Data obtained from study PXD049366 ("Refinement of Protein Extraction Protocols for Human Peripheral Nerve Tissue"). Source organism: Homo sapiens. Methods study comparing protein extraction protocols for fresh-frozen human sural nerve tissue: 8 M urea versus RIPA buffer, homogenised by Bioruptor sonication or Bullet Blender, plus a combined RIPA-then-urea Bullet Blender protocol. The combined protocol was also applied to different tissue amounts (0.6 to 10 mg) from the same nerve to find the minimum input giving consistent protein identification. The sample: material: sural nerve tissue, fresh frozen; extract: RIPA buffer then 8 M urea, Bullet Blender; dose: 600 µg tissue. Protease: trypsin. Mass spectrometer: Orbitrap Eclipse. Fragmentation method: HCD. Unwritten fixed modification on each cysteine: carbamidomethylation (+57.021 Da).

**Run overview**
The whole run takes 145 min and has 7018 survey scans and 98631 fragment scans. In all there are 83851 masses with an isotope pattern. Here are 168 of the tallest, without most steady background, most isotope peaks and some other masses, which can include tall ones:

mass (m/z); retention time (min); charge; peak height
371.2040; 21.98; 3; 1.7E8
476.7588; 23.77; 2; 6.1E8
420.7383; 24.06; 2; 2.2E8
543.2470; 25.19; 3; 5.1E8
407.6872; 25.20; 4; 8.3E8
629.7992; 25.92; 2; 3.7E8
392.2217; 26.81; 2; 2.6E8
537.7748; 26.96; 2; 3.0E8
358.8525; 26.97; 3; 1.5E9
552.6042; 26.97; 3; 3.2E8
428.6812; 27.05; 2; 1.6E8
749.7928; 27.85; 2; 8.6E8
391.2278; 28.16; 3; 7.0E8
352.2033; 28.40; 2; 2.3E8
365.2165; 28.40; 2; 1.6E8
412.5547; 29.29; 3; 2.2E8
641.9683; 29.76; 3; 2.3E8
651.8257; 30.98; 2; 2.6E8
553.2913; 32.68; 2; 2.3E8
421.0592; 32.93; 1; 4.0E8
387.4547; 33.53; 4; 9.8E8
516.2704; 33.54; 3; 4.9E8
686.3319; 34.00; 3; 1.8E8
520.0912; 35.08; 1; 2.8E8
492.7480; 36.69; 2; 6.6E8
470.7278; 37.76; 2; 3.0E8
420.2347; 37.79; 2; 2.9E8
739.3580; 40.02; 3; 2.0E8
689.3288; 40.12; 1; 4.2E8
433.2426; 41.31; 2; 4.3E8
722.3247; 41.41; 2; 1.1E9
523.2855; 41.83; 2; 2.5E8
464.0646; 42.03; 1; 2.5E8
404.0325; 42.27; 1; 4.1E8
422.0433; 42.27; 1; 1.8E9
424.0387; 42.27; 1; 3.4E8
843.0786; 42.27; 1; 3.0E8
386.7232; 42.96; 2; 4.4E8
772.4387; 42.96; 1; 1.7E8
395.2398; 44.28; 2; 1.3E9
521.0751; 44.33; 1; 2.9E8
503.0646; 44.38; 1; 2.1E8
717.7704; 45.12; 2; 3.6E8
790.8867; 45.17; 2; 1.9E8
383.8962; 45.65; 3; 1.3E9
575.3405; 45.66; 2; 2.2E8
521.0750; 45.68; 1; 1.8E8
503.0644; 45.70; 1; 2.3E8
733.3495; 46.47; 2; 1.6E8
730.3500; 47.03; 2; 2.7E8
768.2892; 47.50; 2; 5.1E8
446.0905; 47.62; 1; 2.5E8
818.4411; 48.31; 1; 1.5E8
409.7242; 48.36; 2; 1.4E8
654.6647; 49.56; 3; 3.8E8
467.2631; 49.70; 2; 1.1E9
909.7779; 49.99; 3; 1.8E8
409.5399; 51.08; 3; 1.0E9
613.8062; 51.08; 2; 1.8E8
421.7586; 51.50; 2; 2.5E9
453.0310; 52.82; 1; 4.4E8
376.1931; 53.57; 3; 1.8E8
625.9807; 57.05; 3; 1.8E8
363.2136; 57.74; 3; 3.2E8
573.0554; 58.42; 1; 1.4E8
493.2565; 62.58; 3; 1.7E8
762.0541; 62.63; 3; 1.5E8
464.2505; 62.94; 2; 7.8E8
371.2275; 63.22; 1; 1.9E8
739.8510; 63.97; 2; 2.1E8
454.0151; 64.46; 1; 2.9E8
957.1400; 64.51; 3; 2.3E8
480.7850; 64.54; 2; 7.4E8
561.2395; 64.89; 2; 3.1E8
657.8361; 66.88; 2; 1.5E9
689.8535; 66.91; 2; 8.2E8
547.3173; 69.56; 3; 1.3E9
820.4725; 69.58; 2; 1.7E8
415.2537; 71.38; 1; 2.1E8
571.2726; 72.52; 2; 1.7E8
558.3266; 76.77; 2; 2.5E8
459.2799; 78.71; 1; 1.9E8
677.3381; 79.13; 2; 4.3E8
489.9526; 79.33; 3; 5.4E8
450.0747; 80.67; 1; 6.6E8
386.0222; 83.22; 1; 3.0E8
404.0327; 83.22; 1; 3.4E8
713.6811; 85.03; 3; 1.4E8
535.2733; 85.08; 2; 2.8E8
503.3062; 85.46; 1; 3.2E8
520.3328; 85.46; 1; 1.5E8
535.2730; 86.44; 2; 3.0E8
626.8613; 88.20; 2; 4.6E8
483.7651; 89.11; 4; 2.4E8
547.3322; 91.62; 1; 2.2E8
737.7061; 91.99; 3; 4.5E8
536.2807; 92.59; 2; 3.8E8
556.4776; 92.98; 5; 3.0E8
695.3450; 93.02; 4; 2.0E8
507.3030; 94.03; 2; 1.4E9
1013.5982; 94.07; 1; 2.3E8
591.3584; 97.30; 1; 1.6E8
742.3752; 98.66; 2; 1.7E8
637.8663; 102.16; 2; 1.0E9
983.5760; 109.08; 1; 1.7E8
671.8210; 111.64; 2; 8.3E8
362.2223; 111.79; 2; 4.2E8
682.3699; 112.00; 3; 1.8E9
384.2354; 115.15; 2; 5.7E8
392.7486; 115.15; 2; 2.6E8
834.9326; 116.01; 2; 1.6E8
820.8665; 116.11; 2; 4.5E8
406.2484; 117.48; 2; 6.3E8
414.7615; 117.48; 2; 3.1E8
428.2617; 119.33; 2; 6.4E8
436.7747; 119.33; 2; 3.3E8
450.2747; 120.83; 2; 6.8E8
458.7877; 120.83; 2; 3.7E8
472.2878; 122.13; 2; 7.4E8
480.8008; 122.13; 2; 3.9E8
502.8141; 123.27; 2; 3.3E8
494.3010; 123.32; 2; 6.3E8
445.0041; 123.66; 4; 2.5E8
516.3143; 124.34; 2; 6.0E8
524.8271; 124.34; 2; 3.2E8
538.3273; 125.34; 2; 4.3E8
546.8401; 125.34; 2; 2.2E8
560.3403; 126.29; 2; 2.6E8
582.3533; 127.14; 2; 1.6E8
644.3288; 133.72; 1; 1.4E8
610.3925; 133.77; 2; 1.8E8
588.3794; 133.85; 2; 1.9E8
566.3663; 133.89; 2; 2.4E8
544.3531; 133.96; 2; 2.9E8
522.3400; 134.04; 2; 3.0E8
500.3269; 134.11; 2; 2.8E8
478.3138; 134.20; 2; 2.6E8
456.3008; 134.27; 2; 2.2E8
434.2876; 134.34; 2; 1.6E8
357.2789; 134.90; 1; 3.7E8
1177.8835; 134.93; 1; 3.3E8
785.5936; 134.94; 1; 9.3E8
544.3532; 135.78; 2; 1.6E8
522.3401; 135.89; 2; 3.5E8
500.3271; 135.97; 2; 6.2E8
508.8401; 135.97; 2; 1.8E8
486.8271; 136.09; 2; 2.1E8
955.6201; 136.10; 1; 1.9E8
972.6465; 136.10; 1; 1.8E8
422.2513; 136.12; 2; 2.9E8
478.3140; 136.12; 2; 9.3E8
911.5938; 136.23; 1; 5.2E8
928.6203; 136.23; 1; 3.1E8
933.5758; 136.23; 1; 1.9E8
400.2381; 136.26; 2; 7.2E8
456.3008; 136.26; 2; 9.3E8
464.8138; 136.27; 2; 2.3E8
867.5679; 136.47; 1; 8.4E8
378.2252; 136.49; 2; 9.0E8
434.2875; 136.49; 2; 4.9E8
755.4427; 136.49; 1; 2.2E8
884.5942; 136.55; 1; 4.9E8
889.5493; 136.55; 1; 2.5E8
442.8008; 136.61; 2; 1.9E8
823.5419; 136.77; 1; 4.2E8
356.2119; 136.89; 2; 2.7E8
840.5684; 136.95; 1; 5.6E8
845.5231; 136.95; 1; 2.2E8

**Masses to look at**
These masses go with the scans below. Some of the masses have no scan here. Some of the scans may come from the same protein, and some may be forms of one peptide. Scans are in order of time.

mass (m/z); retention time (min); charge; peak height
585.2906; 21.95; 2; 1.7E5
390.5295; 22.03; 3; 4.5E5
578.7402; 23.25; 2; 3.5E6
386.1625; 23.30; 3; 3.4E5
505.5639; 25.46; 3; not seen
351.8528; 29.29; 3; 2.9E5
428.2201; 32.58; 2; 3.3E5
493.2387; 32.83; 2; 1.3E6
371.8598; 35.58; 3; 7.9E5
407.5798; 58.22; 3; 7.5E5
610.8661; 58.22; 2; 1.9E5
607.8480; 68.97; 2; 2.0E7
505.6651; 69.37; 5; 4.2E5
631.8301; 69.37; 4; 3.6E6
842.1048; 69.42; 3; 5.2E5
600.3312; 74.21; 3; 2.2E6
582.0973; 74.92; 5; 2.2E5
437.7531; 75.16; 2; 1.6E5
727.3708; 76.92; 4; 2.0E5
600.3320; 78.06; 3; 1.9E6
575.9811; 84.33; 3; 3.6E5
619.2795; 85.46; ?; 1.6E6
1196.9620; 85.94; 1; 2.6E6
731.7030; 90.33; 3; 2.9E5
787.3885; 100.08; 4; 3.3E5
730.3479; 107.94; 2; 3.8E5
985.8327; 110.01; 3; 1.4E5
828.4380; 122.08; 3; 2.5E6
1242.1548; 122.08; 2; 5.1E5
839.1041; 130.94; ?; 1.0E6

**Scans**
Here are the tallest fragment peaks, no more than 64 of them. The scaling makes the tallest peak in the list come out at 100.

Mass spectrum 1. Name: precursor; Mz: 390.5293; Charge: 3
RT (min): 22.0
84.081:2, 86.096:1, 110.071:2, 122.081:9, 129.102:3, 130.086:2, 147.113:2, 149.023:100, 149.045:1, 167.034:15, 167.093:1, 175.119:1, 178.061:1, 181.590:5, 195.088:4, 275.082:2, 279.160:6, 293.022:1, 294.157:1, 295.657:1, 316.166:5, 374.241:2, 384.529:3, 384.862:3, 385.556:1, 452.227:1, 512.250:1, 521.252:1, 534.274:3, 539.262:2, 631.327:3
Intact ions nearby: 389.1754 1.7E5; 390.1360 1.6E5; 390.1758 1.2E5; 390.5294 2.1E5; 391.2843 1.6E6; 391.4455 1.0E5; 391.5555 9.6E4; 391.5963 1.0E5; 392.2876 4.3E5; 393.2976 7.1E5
Peak labels: 84.08: Imm-K-NH3; 86.10: Imm-L/I; 110.07: Imm-H; 129.10: y1-H2O+; 130.09: y1-NH3+; 147.11: y1+; 167.09: a2+; 195.09: b2+; 294.16: b3+; 316.17: y6++; 374.24: y4+; 384.53: precursor-H2O+++; 384.86: precursor-H2O+++ iso1; 452.23: b5+; 521.25: b6-H2O+; 534.27: y5+; 539.26: b6+; 631.33: y6+
Sequence: GHVTGSPCGGIK
Estimated confidence: high
Source protein: Collagen alpha-2(VI) chain (COL6A2, P12110)

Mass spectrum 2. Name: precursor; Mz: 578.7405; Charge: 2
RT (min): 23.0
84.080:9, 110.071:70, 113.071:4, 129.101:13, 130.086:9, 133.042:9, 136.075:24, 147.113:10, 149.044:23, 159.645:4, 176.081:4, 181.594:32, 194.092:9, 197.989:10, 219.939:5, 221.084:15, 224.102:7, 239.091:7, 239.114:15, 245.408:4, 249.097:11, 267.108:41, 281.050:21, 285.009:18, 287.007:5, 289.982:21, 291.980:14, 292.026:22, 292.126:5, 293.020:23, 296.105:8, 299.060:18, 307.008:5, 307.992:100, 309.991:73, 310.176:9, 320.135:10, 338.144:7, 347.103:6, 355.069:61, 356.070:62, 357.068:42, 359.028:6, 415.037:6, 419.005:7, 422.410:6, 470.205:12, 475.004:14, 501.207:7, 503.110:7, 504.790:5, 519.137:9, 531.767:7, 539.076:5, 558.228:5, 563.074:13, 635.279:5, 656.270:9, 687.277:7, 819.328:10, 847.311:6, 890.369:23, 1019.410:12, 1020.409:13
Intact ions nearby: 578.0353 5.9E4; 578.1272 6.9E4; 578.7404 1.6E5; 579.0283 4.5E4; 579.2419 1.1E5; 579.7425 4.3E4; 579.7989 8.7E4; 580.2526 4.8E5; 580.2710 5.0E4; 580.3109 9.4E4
Peak labels: 84.08: Imm-K-NH3; 110.07: Imm-H; 129.10: y1-H2O+; 130.09: y1-NH3+; 133.04: Imm-C(cam); 136.08: Imm-Y; 147.11: y1+; 239.11: a2+; 249.10: b2-H2O+; 267.11: b2+; 292.13: AYG internal; 310.18: y2+; 320.14: b3-H2O+; 338.14: b3+; 347.10: GEC internal; 470.21: y3+; 501.21: b4+; 558.23: b5+; 656.27: y5+; 687.28: b6+; 819.33: y6+; 890.37: y7+; 1019.41: y8+; 1020.41: y8+ iso1
Sequence: HEAYGECYK
Estimated confidence: high
Source protein: Collagen alpha-2(VI) chain (COL6A2, P12110)

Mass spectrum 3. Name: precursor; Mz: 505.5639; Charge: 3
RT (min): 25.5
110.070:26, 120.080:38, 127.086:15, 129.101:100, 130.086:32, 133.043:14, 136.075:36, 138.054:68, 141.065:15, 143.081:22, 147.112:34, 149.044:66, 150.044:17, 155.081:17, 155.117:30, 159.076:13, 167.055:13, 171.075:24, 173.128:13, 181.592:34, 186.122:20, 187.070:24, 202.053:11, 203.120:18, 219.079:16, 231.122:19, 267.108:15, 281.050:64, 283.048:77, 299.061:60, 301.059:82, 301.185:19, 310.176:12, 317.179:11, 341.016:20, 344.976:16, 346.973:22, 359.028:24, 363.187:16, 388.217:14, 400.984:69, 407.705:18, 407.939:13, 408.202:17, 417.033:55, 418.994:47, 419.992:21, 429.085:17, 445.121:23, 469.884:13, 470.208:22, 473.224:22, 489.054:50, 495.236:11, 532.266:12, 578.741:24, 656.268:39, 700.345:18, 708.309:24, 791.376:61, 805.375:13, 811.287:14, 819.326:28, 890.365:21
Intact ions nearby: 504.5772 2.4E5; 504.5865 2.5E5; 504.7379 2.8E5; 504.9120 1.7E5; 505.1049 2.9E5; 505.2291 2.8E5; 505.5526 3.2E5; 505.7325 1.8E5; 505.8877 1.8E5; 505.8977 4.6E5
Against scan 2, this peptide measures about 358.20 Da heavier. Shared peaks include scan 2's y1+, y2+, y3+, y5+, y6+ and y7+.
Peak labels: 110.07: Imm-H; 129.10: y1-H2O+; 130.09: y1-NH3+; 133.04: Imm-C(cam); 136.08: Imm-Y; 147.11: y1+; 203.12: a2+; 310.18: y2+; 470.21: y3+; 578.74: y9++; 656.27: y5+; 708.31: y11++; 819.33: y6+; 890.37: y7+
Sequence: VMKHEAYGECYK
Estimated confidence: high
Source protein: Collagen alpha-2(VI) chain (COL6A2, P12110)

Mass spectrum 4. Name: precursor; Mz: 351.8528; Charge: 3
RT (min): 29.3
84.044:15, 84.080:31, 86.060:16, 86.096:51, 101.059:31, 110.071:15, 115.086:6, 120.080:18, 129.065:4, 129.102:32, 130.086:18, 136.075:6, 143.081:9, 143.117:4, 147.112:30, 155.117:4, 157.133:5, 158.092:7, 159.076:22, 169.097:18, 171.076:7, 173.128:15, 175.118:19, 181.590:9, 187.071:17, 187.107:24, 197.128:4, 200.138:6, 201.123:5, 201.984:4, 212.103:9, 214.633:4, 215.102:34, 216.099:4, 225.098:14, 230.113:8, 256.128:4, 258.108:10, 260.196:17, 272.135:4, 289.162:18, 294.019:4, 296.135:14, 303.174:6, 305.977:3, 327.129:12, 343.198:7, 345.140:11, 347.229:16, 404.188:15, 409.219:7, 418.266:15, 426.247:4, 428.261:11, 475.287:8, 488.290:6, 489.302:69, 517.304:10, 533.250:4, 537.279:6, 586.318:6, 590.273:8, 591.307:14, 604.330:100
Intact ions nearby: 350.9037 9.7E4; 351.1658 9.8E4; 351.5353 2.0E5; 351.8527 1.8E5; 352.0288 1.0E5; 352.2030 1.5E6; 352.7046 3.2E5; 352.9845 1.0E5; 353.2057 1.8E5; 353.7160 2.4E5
Peak labels: 84.04: Imm-Q-NH3; 86.10: Imm-L/I; 110.07: Imm-H; 158.09: y1-NH3+; 175.12: y1+; 225.10: b2+; 272.14: y2-NH3+; 289.16: y2+; 296.14: b3+; 404.19: y3+; 409.22: b4+; 537.28: b5+
Sequence: SHALQLN[+0.9840]NR
Estimated confidence: fairly high
Source protein: Complement C4-A (C4A, P0C0L4) (or a close relative)

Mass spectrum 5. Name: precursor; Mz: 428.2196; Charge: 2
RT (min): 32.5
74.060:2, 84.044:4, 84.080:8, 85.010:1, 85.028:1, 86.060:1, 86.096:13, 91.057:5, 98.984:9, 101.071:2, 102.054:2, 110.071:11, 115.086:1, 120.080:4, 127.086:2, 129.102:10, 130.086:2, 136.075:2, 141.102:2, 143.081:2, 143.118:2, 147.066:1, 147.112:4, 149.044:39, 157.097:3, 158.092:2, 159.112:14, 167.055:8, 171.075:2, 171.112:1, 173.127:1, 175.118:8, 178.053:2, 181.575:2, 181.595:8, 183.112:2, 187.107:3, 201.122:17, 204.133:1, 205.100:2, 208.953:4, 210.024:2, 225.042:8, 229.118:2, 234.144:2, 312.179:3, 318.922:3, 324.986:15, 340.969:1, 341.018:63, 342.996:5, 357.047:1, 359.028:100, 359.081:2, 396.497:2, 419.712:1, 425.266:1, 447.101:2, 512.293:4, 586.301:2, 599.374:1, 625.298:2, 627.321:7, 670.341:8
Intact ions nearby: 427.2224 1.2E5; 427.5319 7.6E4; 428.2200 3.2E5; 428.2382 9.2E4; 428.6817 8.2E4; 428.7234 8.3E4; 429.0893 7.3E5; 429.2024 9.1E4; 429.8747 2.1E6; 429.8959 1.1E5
Peak labels: 86.10: Imm-L/I; 110.07: Imm-H; 158.09: y1-NH3+; 175.12: y1+; 201.12: a2+; 229.12: b2+; 312.18: y2+; 419.71: precursor-NH3++; 425.27: y3+; 512.29: y4+; 627.32: y5+
Sequence: DLDSLHR
Estimated confidence: high
Source protein: Thioredoxin domain-containing protein 5 (TXNDC5, Q8NBS9)

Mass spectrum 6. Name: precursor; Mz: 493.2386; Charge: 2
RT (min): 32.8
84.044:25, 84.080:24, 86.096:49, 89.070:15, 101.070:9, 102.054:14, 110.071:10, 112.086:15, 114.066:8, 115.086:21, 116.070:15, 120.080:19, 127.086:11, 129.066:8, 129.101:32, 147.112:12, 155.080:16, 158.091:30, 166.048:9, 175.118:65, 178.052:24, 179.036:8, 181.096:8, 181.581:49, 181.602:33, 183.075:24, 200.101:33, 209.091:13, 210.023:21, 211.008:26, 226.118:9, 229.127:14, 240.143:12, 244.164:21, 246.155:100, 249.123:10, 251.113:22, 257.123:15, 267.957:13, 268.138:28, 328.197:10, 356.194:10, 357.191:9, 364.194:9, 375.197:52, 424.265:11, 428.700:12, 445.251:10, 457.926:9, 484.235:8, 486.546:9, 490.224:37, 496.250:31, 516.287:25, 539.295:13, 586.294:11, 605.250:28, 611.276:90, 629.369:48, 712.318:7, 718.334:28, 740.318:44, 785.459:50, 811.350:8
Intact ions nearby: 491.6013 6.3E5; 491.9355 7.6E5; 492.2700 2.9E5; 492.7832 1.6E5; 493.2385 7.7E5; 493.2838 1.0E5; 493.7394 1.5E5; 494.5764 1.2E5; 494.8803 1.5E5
Peak labels: 84.04: a1+; 86.10: Imm-L/I; 101.07: Imm-Q; 102.05: Imm-E; 112.09: Imm-R-NH3; 158.09: y1-NH3+; 175.12: y1+; 229.13: y2-NH3+; 240.14: a2+; 246.16: y2+; 251.11: b2-NH3+; 268.14: b2+; 357.19: y3-H2O+; 364.19: b3-NH3+; 375.20: y3+; 484.24: precursor-H2O++; 490.22: y4+; 496.25: b4+; 605.25: y5+; 611.28: b5+; 712.32: a6+; 718.33: y6+; 740.32: b6+; 811.35: b7+
Sequence: [-17.0265]-QRLDDEAR
Estimated confidence: high
Source protein: Neurofilament heavy polypeptide (NEFH, P12036)
Further peaks fit a co-eluting peptide: AQGVLAAQAR/2 at m/z 492.78, with 200.10: b2+; 257.12: b3+; 356.19: b4+; 445.25: y4+; 516.29: y5+; 629.37: y6+; 785.46: y8+

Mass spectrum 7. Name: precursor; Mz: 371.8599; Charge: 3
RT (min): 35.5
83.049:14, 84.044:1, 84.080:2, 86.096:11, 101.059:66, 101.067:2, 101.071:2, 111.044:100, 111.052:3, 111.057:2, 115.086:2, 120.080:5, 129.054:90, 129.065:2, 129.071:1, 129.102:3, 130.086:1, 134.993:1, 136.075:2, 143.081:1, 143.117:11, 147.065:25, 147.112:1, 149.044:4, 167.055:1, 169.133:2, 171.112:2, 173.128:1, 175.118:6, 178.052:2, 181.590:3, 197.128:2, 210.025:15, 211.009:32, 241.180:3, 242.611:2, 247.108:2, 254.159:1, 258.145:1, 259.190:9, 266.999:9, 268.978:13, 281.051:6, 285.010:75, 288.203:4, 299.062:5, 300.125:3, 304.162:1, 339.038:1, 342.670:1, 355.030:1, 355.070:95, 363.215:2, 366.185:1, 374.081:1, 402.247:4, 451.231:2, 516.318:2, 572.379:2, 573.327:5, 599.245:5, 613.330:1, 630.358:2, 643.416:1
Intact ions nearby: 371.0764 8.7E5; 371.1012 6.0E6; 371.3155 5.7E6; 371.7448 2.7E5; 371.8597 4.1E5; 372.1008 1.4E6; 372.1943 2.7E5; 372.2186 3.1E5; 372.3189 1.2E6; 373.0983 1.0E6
Peak labels: 86.10: Imm-L/I; 175.12: y1+; 242.61: b4++; 254.16: b2+; 288.20: y2+; 300.13: b5++; 366.19: precursor-NH3+++; 402.25: y3+; 599.25: b5+; 613.33: y5-NH3+; 630.36: y5+
Sequence: PRDDDLNLR
Estimated confidence: fairly high
Source protein: Collagen alpha-2(VI) chain (COL6A2, P12110)

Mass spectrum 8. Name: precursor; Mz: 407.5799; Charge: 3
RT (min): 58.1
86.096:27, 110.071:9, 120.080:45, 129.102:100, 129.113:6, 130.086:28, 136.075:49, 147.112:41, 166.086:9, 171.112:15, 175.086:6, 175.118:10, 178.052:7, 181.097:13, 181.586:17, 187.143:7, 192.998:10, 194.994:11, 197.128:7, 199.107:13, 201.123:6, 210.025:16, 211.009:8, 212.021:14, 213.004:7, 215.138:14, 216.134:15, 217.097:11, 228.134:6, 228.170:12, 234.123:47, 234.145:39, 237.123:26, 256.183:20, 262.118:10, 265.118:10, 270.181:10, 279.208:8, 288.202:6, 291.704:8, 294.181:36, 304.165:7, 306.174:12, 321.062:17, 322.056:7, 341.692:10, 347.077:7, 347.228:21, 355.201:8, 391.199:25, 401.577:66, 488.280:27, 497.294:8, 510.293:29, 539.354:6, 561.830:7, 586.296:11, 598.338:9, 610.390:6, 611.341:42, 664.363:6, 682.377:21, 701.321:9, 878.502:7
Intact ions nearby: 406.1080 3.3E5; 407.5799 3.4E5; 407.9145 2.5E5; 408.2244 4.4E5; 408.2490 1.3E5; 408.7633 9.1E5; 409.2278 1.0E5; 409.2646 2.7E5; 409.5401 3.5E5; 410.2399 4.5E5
Peak labels: 86.10: Imm-L/I; 129.10: y1-H2O+; 130.09: y1-NH3+; 136.08: Imm-Y; 147.11: y1+; 171.11: PT-CO internal; 181.10: PT-H2O internal; 187.14: TL-CO internal; 197.13: TL-H2O internal; 199.11: PT internal; 201.12: LS internal; 215.14: TL internal; 216.13: y2-H2O+; 228.17: b2+; 234.15: y2+; 237.12: TY-CO internal; 265.12: TY internal; 270.18: b5++; 306.17: y5++; 341.69: y6++; 347.23: y3+; 401.58: precursor-H2O+++; 488.28: y9-H2O++; 510.29: y4+; 539.35: b5+; 610.39: b6+; 611.34: y5+; 664.36: y6-H2O+; 682.38: y6+; 878.50: y8-H2O+
Sequence: VKPTLATYLSK
Estimated confidence: high
Source protein: Secreted frizzled-related protein 4 (SFRP4, Q6FHJ7)

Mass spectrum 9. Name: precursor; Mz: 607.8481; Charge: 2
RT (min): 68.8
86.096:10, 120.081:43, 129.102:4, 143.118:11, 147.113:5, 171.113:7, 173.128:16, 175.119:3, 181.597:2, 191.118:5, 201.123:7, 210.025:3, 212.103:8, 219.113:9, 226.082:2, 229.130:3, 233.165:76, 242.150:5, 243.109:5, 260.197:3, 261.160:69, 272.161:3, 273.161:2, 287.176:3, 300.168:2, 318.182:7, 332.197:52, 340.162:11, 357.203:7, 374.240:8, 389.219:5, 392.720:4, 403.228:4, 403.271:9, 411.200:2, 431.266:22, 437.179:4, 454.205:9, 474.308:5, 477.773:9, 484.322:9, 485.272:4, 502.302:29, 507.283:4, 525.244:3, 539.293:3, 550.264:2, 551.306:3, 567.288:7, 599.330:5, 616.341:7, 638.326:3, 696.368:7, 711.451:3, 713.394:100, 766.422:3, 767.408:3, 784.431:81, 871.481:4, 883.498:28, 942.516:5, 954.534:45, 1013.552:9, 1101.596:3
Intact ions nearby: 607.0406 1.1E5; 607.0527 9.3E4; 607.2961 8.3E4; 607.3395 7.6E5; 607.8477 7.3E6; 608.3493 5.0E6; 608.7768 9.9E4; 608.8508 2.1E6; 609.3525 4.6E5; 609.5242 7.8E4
Peak labels: 86.10: Imm-L/I; 120.08: Imm-F; 129.10: y1-H2O+; 143.12: AV-CO internal; 147.11: y1+; 171.11: AV internal; 191.12: FA-CO internal; 212.10: PN internal; 219.11: FA internal; 233.17: a2+; 242.15: AVA internal; 243.11: NQ internal; 260.20: y2+; 261.16: b2+; 318.18: FAV internal; 332.20: b3+; 340.16: PNQ internal; 357.20: y6++; 374.24: y3+; 389.22: FAVA internal; 392.72: y7++; 403.27: a4+; 411.20: APNQ internal; 431.27: b4+; 454.21: PNQN internal; 474.31: a5+; 477.77: y9++; 485.27: y4-NH3+; 502.30: b5+; 551.31: y10++; 567.29: PNQNL internal; 599.33: precursor-NH3++; 616.34: y5+; 696.37: b7-NH3+; 713.39: b7+; 767.41: y7-NH3+; 784.43: y7+; 883.50: y8+; 954.53: y9+; 1101.60: y10+
Sequence: LFAVAPNQNLK
Estimated confidence: high
Source protein: Collagen alpha-2(VI) chain (COL6A2, P12110)
Further peaks fit a co-eluting peptide: TVAACNLPIVR/2 at m/z 607.34, with 175.12: y1+; 201.12: b2+; 272.16: b3+; 484.32: y4+; 711.45: y6+; 871.48: y7+; 942.52: y8+; 1013.55: y9+

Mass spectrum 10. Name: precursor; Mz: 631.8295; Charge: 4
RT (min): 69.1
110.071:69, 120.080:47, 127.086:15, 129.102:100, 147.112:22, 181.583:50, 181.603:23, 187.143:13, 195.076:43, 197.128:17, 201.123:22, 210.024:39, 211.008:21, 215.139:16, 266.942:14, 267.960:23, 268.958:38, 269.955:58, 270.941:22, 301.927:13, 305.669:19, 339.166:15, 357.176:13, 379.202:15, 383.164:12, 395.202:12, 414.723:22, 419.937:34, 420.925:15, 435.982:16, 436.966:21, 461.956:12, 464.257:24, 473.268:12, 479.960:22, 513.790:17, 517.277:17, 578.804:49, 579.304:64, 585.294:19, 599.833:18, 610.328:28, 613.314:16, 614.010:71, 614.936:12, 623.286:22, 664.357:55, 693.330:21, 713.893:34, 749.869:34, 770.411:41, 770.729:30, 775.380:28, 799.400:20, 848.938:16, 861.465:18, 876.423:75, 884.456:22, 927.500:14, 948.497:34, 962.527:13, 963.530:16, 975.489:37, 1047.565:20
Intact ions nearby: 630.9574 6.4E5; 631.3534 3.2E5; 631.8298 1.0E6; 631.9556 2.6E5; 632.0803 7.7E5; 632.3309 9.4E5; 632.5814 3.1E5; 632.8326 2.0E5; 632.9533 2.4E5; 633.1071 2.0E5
Peak labels: 110.07: Imm-H; 120.08: Imm-F; 129.10: y1-H2O+; 147.11: y1+; 305.67: b6++; 357.18: b4-NH3+; 379.20: b7++; 395.20: GTVH internal; 414.72: b8++; 464.26: b9++; 473.27: b5+; 513.79: b10++; 517.28: b15+++; 585.29: y12++; 610.33: b6+; 664.36: b20+++; 693.33: y14++; 749.87: y15++; 775.38: y8+; 799.40: y16++; 848.94: y17++; 876.42: y9+; 884.46: y18++; 927.50: b9+; 975.49: y10+
Sequence: SKGTVHFAVVITDGHVTGSPCGGIK
Estimated confidence: high
Source protein: Collagen alpha-2(VI) chain (COL6A2, P12110)

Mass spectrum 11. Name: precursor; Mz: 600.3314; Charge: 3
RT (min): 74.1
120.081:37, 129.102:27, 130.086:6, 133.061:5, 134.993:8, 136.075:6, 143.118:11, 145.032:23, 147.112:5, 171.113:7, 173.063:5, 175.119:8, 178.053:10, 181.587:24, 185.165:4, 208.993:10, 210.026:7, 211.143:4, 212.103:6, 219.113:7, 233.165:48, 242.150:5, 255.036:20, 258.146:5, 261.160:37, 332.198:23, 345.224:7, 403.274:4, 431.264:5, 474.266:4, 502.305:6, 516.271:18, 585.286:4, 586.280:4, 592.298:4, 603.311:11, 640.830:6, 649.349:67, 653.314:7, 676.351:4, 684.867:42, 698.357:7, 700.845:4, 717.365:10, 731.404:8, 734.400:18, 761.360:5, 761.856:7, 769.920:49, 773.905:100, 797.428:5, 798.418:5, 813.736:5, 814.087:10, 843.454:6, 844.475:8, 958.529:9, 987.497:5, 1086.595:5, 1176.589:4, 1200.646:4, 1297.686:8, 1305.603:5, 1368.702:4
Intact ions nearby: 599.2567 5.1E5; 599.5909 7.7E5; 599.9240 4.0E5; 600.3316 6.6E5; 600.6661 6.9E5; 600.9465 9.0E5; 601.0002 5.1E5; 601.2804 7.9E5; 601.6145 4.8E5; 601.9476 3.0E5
Against scan 9, this peptide measures about 584.29 Da heavier. Recurring here: scan 9's b2+, b3+, b4+ and b5+. Moved by the same mass, divided by the ion's charge: that scan's y1+ to 731.40 (y6+ here), y2+ to 844.48 (y7+ here), y3+ to 958.53 (y8+ here), y5+ to 1200.65 (y10+ here), y6++ to 649.35 (y11++ here).
Peak labels: 120.08: Imm-F; 143.12: AV-CO internal; 171.11: AV internal; 175.12: y1+; 212.10: PN internal; 219.11: FA internal; 233.17: a2+; 242.15: AVA internal; 258.15: KE internal; 261.16: b2+; 332.20: b3+; 345.22: y3+; 403.27: a4+; 431.26: b4+; 474.27: y4+; 502.31: b5+; 586.28: y5-NH3+; 592.30: y10-NH3++; 603.31: y5+; 640.83: y11-NH3++; 649.35: y11++; 676.35: y12-NH3++; 684.87: y12++; 731.40: y6+; 734.40: y13++; 769.92: y14++; 843.45: y15++; 844.48: y7+; 958.53: y8+; 1086.60: y9+; 1200.65: y10+; 1297.69: y11+; 1368.70: y12+
Sequence: LFAVAPNQNLKEQ[+0.9840]GLR
Estimated confidence: high
Source protein: Collagen alpha-2(VI) chain (COL6A2, P12110)

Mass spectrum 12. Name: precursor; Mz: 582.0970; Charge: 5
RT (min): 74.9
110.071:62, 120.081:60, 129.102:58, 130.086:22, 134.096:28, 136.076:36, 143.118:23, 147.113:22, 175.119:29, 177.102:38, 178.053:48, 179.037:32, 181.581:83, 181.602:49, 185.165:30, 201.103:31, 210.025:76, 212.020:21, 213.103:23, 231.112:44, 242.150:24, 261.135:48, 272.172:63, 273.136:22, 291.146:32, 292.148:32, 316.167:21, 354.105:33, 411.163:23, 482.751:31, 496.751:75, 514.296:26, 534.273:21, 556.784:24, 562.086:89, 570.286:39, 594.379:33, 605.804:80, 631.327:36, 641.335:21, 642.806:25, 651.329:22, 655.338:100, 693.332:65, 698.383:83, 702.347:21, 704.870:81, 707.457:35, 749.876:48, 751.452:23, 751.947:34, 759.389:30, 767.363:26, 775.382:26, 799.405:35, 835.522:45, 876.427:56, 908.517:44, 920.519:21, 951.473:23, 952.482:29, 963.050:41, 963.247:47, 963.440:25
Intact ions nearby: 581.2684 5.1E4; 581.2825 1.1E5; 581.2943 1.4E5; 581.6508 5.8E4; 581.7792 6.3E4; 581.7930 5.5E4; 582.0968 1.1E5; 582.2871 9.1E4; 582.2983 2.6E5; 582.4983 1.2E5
Relative to scan 10, this peptide measures about 382.16 Da heavier. Shared peaks include that scan's y1+, y8+, y9+, y14++, y15++ and y16++. Moved by the same mass, divided by the ion's charge: scan 10's b6++ to 496.75 (b9++ here), b7++ to 570.29 (b10++ here), b8++ to 605.80 (b11++ here), b9++ to 655.34 (b12++ here), b10++ to 704.87 (b13++ here).
Peak labels: 110.07: Imm-H; 120.08: Imm-F; 129.10: y1-H2O+; 130.09: y1-NH3+; 147.11: y1+; 316.17: y6++; 411.16: TDGH internal; 496.75: b9++; 534.27: y5+; 556.78: y11++; 570.29: b10++; 605.80: b11++; 631.33: y6+; 642.81: y13++; 655.34: b12++; 693.33: y14++; 704.87: b13++; 749.88: y15++; 759.39: b22+++; 775.38: y8+; 799.41: y16++; 876.43: y9+
Sequence: [-17.0265]-QDRSKGTVHFAVVITDGHVTGSPCGGIK
Estimated confidence: fairly high
Source protein: Collagen alpha-2(VI) chain (COL6A2, P12110)

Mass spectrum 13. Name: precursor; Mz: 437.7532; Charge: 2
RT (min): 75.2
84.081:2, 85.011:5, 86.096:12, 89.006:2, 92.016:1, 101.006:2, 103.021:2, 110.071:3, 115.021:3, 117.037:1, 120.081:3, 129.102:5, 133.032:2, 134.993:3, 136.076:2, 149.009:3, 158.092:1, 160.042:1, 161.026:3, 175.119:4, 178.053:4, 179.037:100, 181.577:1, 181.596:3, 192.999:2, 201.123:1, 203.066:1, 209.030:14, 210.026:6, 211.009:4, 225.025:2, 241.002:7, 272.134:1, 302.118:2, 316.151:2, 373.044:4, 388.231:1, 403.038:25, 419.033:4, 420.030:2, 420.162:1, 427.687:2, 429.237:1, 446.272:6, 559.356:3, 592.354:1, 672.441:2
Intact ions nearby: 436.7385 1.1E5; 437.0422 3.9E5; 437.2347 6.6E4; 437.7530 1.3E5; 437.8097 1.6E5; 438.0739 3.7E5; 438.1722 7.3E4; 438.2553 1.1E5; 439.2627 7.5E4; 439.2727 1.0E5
Peak labels: 86.10: Imm-L/I; 158.09: y1-NH3+; 175.12: y1+; 203.07: b2+; 316.15: b3+; 429.24: b4+; 446.27: y4+; 559.36: y5+; 672.44: y6+
Sequence: SDLLSAIR
Estimated confidence: fairly high
Source protein: Actin-binding protein WASF2 (WASF2, Q9Y6W5)

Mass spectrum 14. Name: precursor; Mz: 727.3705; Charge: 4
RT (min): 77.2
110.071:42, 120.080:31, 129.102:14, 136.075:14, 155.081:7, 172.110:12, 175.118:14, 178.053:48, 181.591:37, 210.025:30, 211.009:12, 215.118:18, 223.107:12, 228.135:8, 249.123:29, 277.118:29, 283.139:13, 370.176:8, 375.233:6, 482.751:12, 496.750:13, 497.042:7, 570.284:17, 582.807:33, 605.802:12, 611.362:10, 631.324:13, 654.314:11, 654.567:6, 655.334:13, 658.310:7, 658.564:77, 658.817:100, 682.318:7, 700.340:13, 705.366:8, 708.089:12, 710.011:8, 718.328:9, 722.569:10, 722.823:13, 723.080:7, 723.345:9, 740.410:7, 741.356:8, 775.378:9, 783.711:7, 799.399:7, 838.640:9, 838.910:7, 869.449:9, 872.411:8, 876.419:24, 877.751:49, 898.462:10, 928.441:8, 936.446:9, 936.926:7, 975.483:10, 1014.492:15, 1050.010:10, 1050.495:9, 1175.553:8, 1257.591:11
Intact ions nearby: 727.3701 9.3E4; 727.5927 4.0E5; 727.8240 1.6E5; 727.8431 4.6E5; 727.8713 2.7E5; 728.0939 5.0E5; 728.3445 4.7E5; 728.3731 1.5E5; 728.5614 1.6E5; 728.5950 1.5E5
Same neutral mass as scan 12, in a different charge state, but 2 min later. Recurring here: that scan's b9++, b10++, b11++, b12++, y6+, y8+, y9+ and y16++.
Peak labels: 110.07: Imm-H; 120.08: Imm-F; 129.10: y1-H2O+; 228.14: GGI internal; 370.18: b7-NH3++; 496.75: b9++; 570.28: b10++; 605.80: b11++; 631.32: y6+; 655.33: b12++; 700.34: y7-H2O+; 741.36: y15-NH3++; 775.38: y8+; 799.40: y16++; 869.45: b16++; 876.42: y9+; 975.48: y10+
Sequence: [-17.0265]-QDRSKGTVHFAVVITDGHVTGSPCGGIK
Estimated confidence: fairly high
Source protein: Collagen alpha-2(VI) chain (COL6A2, P12110)

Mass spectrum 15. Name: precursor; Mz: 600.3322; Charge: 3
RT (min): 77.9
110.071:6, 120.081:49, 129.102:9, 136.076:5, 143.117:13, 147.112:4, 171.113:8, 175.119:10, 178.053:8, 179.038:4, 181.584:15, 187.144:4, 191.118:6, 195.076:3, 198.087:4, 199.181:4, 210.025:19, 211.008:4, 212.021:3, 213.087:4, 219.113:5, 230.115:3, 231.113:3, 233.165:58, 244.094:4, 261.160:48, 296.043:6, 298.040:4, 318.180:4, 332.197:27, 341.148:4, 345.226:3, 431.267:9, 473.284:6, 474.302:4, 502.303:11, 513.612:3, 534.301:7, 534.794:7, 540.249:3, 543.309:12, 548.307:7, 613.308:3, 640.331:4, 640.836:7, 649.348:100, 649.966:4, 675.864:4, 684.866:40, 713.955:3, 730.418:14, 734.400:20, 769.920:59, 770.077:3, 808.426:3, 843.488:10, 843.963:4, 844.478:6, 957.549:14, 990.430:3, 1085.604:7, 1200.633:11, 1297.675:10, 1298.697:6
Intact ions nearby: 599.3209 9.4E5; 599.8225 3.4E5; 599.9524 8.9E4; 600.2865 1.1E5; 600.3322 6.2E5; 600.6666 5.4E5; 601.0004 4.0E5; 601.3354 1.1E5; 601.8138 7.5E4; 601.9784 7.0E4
Same precursor as scan 11, but 4 min later. A modification may sit on another residue here, which would move the fragments between the two sites. Recurring here: scan 11's y1+, y3+, y10+, y11+, y11++, y12++, y13++ and y14++.
Peak labels: 120.08: Imm-F; 143.12: AV-CO internal; 171.11: AV internal; 175.12: y1+; 191.12: FA-CO internal; 213.09: PN[+0.9840] internal; 219.11: FA internal; 233.17: a2+; 244.09: N[+0.9840]Q internal; 261.16: b2+; 318.18: FAV internal; 332.20: b3+; 341.15: PN[+0.9840]Q internal; 345.23: y3+; 431.27: b4+; 473.28: y4+; 502.30: b5+; 513.61: y14+++; 534.30: y9-H2O++; 534.79: y9-NH3++; 543.31: y9++; 640.84: y11-NH3++; 649.35: y11++; 675.86: y12-H2O++; 684.87: y12++; 730.42: y6+; 734.40: y13++; 769.92: y14++; 957.55: y8+; 1085.60: y9+; 1200.63: y10+; 1297.68: y11+
Sequence: LFAVAPN[+0.9840]QNLKEQGLR
Estimated confidence: high
Source protein: Collagen alpha-2(VI) chain (COL6A2, P12110)

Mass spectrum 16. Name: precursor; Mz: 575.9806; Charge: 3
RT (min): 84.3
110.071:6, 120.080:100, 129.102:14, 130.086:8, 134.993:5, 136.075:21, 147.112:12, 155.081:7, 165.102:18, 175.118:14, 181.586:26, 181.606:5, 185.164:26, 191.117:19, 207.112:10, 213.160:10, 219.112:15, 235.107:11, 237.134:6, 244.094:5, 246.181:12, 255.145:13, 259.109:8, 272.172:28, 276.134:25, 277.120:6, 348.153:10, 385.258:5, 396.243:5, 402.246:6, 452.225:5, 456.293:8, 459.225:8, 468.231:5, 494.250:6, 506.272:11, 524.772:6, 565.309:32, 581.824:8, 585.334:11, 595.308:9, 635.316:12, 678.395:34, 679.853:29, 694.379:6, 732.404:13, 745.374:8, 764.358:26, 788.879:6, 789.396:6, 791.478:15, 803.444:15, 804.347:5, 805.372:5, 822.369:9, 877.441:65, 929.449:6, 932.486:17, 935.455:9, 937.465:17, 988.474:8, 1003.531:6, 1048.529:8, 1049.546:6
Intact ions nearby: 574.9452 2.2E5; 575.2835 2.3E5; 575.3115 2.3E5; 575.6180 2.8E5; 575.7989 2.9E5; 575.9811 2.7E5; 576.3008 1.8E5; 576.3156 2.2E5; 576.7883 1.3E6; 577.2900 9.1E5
Peak labels: 110.07: Imm-H; 136.08: Imm-Y; 175.12: y1+; 237.13: b2+; 396.24: y6++; 402.25: y3+; 452.23: b4+; 459.23: b9-H2O++; 468.23: b9++; 524.77: b10++; 565.31: y4+; 678.40: y5+; 791.48: y6+; 822.37: b8+; 935.46: b9+; 1048.53: b10+
Sequence: VHQSPDGTLLIYNLR
Estimated confidence: high
Source protein: Papilin (PAPLN, O95428)

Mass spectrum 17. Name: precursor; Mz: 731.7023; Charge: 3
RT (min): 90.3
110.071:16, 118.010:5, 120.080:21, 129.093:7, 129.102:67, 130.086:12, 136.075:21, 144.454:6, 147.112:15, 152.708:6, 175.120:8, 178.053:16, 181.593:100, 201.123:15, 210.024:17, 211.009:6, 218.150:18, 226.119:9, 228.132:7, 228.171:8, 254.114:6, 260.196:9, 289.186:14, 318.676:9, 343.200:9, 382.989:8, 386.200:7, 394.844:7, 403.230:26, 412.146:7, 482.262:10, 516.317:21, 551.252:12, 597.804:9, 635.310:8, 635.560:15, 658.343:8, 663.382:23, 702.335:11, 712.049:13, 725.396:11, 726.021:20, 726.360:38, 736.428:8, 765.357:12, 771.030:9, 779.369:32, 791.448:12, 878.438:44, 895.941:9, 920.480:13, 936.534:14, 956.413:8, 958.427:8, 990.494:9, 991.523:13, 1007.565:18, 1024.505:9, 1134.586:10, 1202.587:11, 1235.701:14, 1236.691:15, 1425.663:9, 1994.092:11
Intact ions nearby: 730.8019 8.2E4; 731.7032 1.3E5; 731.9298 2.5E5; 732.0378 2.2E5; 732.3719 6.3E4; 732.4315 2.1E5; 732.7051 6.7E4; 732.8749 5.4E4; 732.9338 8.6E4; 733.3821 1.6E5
Peak labels: 110.07: Imm-H; 120.08: Imm-F; 129.10: y1-H2O+; 130.09: y1-NH3+; 147.11: y1+; 201.12: y2-NH3+; 218.15: y2+; 289.19: y3+; 386.20: y4-NH3+; 403.23: y4+; 412.15: E[-18.0106]GNE internal; 516.32: y5+; 551.25: b5+; 658.34: y12++; 663.38: y6+; 726.02: precursor-NH3+++; 726.36: precursor-NH3+++ iso1; 779.37: b7+; 791.45: y7+; 878.44: b8+; 895.94: b16++; 920.48: y8+; 991.52: b9+; 1202.59: y11+
Sequence: LGEHNIDVLE[-18.0106]GNEQFINAAK
Estimated confidence: medium
Other candidates: LGEHNIDVLEGNE[-18.0106]QFINAAK, very low
Source protein: Trypsin (P00761, Sus scrofa), a common contaminant

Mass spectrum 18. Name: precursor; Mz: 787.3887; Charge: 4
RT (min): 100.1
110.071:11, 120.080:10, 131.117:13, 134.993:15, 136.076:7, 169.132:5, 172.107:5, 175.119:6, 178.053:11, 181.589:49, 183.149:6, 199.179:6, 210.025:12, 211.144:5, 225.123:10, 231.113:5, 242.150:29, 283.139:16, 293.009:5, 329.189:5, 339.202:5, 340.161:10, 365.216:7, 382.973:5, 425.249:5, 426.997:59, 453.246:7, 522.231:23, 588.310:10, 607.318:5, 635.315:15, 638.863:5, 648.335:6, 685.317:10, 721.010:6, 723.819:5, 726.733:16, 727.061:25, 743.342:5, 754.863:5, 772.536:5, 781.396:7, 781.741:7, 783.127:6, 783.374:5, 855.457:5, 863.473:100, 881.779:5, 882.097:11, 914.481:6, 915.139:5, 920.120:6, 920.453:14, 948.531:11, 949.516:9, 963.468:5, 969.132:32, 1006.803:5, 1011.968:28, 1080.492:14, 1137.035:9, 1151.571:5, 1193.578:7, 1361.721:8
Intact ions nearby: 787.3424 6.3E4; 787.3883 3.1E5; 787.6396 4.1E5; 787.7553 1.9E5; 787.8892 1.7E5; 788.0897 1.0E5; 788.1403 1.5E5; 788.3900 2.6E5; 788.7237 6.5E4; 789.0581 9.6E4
Peak labels: 110.07: Imm-H; 120.08: Imm-F; 136.08: Imm-Y; 175.12: y1+; 225.12: b2-NH3+; 242.15: b2+; 329.19: y3+; 339.20: PLQ internal; 685.32: y13++; 783.13: precursor-NH3++++; 783.37: precursor-NH3++++ iso1; 881.78: y25+++; 920.12: y26+++; 920.45: y26+++ iso1; 969.13: y27+++; 1011.97: y19++; 1080.49: y20++; 1137.04: y21++; 1193.58: y22++
Sequence: LQFDGSLIIHPLQAEDAGTYSCGSTRPGR
Estimated confidence: fairly high
Source protein: Papilin (PAPLN, O95428)

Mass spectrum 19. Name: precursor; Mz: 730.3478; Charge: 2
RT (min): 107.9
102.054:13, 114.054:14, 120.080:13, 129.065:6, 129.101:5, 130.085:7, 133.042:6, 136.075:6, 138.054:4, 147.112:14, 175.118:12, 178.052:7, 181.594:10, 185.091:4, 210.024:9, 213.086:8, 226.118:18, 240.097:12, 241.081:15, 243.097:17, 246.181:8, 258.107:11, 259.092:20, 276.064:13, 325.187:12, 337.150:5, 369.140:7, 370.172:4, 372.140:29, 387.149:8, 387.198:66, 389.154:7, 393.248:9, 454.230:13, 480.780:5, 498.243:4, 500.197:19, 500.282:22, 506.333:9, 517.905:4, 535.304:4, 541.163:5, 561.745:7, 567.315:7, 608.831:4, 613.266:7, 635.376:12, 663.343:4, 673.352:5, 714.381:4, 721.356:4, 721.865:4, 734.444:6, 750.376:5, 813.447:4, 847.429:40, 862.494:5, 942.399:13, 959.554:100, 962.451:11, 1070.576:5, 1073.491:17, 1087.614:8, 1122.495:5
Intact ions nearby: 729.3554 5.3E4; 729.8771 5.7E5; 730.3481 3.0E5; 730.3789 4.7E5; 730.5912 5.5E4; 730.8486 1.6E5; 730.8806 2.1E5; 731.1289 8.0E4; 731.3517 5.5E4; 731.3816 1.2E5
Peak labels: 133.04: Imm-C(cam); 136.08: Imm-Y; 175.12: y1+; 370.17: y3-NH3+; 387.20: y3+; 498.24: b4+; 500.28: y4+; 561.75: y9++; 613.27: b5+; 663.34: y5+; 750.38: y6+; 847.43: y7+; 942.40: b8-H2O+; 962.45: y8+; 1073.49: b9+; 1122.50: y9+
Sequence: [-17.0265]-QLICDPSYIPDR
Estimated confidence: high
Source protein: Rab GDP dissociation inhibitor alpha (GDI1, P31150)

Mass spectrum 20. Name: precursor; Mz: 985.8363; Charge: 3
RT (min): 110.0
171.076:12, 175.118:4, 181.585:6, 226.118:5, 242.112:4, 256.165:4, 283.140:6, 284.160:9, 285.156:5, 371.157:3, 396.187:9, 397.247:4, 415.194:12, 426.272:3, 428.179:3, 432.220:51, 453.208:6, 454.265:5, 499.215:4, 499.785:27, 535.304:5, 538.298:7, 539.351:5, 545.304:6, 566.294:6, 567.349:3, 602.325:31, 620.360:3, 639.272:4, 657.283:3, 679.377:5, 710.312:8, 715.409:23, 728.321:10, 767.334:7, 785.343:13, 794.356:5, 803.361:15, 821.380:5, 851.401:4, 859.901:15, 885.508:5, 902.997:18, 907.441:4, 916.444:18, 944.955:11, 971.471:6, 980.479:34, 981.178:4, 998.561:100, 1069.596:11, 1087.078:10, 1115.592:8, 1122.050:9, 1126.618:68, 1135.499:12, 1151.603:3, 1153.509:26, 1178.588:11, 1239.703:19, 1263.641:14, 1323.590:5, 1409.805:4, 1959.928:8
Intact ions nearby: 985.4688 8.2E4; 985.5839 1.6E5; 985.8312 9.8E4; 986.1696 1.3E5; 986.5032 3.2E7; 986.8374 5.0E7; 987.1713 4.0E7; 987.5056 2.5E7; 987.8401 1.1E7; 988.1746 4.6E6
Peak labels: 175.12: y1+; 499.22: b5+; 566.29: y10++; 885.51: y16++; 1126.62: y21-H2O++; 1323.59: b13-H2O+
Sequence: TENPGDASDLQGRQLLAGLDKVASDLDR selected as M+1
Estimated confidence: very low
Other candidates: GTQQRRACANATWNSIHNGVIAVFQR, very low
Source protein: Periplakin (PPL, O60437), if the peptide is right

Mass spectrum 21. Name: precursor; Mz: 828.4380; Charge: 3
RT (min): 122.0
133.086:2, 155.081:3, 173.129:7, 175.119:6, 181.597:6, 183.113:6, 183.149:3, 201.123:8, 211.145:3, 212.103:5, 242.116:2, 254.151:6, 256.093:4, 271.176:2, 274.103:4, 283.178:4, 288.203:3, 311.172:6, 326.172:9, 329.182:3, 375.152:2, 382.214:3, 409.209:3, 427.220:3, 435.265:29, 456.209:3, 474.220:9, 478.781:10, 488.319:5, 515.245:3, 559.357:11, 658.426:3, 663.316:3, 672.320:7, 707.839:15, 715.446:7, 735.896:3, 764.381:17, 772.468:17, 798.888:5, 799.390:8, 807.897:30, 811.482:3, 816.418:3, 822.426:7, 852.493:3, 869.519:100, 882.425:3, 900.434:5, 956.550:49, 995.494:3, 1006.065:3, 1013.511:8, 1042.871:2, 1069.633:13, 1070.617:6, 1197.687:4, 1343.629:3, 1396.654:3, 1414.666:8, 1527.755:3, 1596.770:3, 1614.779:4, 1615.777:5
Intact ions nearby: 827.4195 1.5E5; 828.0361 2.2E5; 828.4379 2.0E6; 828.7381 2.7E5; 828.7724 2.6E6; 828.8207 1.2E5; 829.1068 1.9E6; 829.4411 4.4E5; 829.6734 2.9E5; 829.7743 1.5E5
Peak labels: 155.08: PG internal; 173.13: a2+; 175.12: y1+; 183.11: b2-H2O+; 183.15: PL-CO internal; 201.12: b2+; 211.15: PL internal; 212.10: PGG internal; 242.12: SPG internal; 254.15: b3-H2O+; 256.09: ASD-H2O internal; 271.18: y2-NH3+; 274.10: ASD internal; 288.20: y2+; 311.17: PGGV internal; 326.17: DPL internal; 329.18: GALS internal; 375.15: TASD internal; 427.22: PLDT internal; 435.27: y9++; 456.21: b5-H2O+; 474.22: b5+; 478.78: y10++; 488.32: y4+; 559.36: y5+; 658.43: y6+; 715.45: y7+; 735.90: y16++; 772.47: y8+; 799.39: b8+; 822.43: precursor-H2O+++; 852.49: y9-NH3+; 869.52: y9+; 882.43: b9-H2O+; 900.43: b9+; 956.55: y10+; 995.49: b10-H2O+; 1013.51: b10+; 1069.63: y11+; 1197.69: y13+; 1343.63: b14+; 1396.65: b15-H2O+; 1414.67: b15+; 1527.76: b16+; 1596.77: b17-H2O+; 1614.78: b17+; 1615.78: b17+ iso1
Sequence: VTASDPLDTLGSEGALSPGGVASLLR
Estimated confidence: high
Source protein: Complement C4-A (C4A, P0C0L4) (or a close relative)

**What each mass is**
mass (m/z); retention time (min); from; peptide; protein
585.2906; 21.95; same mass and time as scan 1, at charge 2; GHVTGSPCGGIK; COL6A2
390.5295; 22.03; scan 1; GHVTGSPCGGIK; COL6A2
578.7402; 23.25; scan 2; HEAYGECYK; COL6A2
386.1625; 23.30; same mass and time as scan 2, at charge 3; HEAYGECYK; COL6A2
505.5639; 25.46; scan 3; VMKHEAYGECYK; COL6A2
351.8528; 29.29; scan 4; SHALQLN[+0.9840]NR; C4A (or a close relative)
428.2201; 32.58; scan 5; DLDSLHR; TXNDC5
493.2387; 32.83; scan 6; [-17.0265]-QRLDDEAR; NEFH
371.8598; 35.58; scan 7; PRDDDLNLR; COL6A2
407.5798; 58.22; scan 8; VKPTLATYLSK; SFRP4
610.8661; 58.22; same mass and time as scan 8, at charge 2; VKPTLATYLSK; SFRP4
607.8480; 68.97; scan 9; LFAVAPNQNLK; COL6A2
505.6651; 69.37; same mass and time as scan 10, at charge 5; SKGTVHFAVVITDGHVTGSPCGGIK; COL6A2
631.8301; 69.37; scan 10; SKGTVHFAVVITDGHVTGSPCGGIK; COL6A2
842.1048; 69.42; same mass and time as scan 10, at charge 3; SKGTVHFAVVITDGHVTGSPCGGIK; COL6A2
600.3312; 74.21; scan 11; LFAVAPNQNLKEQ[+0.9840]GLR; COL6A2
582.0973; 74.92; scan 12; [-17.0265]-QDRSKGTVHFAVVITDGHVTGSPCGGIK; COL6A2
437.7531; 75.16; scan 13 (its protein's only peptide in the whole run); SDLLSAIR; WASF2 (rests on one peptide)
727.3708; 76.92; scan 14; [-17.0265]-QDRSKGTVHFAVVITDGHVTGSPCGGIK; COL6A2
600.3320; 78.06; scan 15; LFAVAPN[+0.9840]QNLKEQGLR; COL6A2
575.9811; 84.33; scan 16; VHQSPDGTLLIYNLR; PAPLN
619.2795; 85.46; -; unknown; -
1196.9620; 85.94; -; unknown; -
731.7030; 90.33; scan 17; LGEHNIDVLE[-18.0106]GNEQFINAAK (site uncertain); Trypsin (P00761) of Sus scrofa, a contaminant
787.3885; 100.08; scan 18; LQFDGSLIIHPLQAEDAGTYSCGSTRPGR; PAPLN
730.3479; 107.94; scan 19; [-17.0265]-QLICDPSYIPDR; GDI1
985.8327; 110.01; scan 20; TENPGDASDLQGRQLLAGLDKVASDLDR selected as M+1 (only a guess); PPL, if the peptide is right
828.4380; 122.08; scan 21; VTASDPLDTLGSEGALSPGGVASLLR; C4A (or a close relative)
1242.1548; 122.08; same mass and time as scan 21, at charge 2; VTASDPLDTLGSEGALSPGGVASLLR; C4A (or a close relative)
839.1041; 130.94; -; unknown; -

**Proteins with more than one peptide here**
- Scans 1, 2, 3, 7, 9, 10, 11, 12, 14 and 15: 8 peptides of Collagen alpha-2(VI) chain (COL6A2, P12110). These scans cover residues 147-174, 187-202, 237-248 and 737-745 of its 1019 residues.
- Scans 4 and 21: 2 peptides of Complement C4-A (C4A, P0C0L4). These scans cover residues 980-1005 and 1341-1349 of its 1744 residues. Each could also come from a close relative.
- Scans 16 and 18: 2 peptides of Papilin (PAPLN, O95428). These scans cover residues 957-985 and 1179-1193 of its 1278 residues.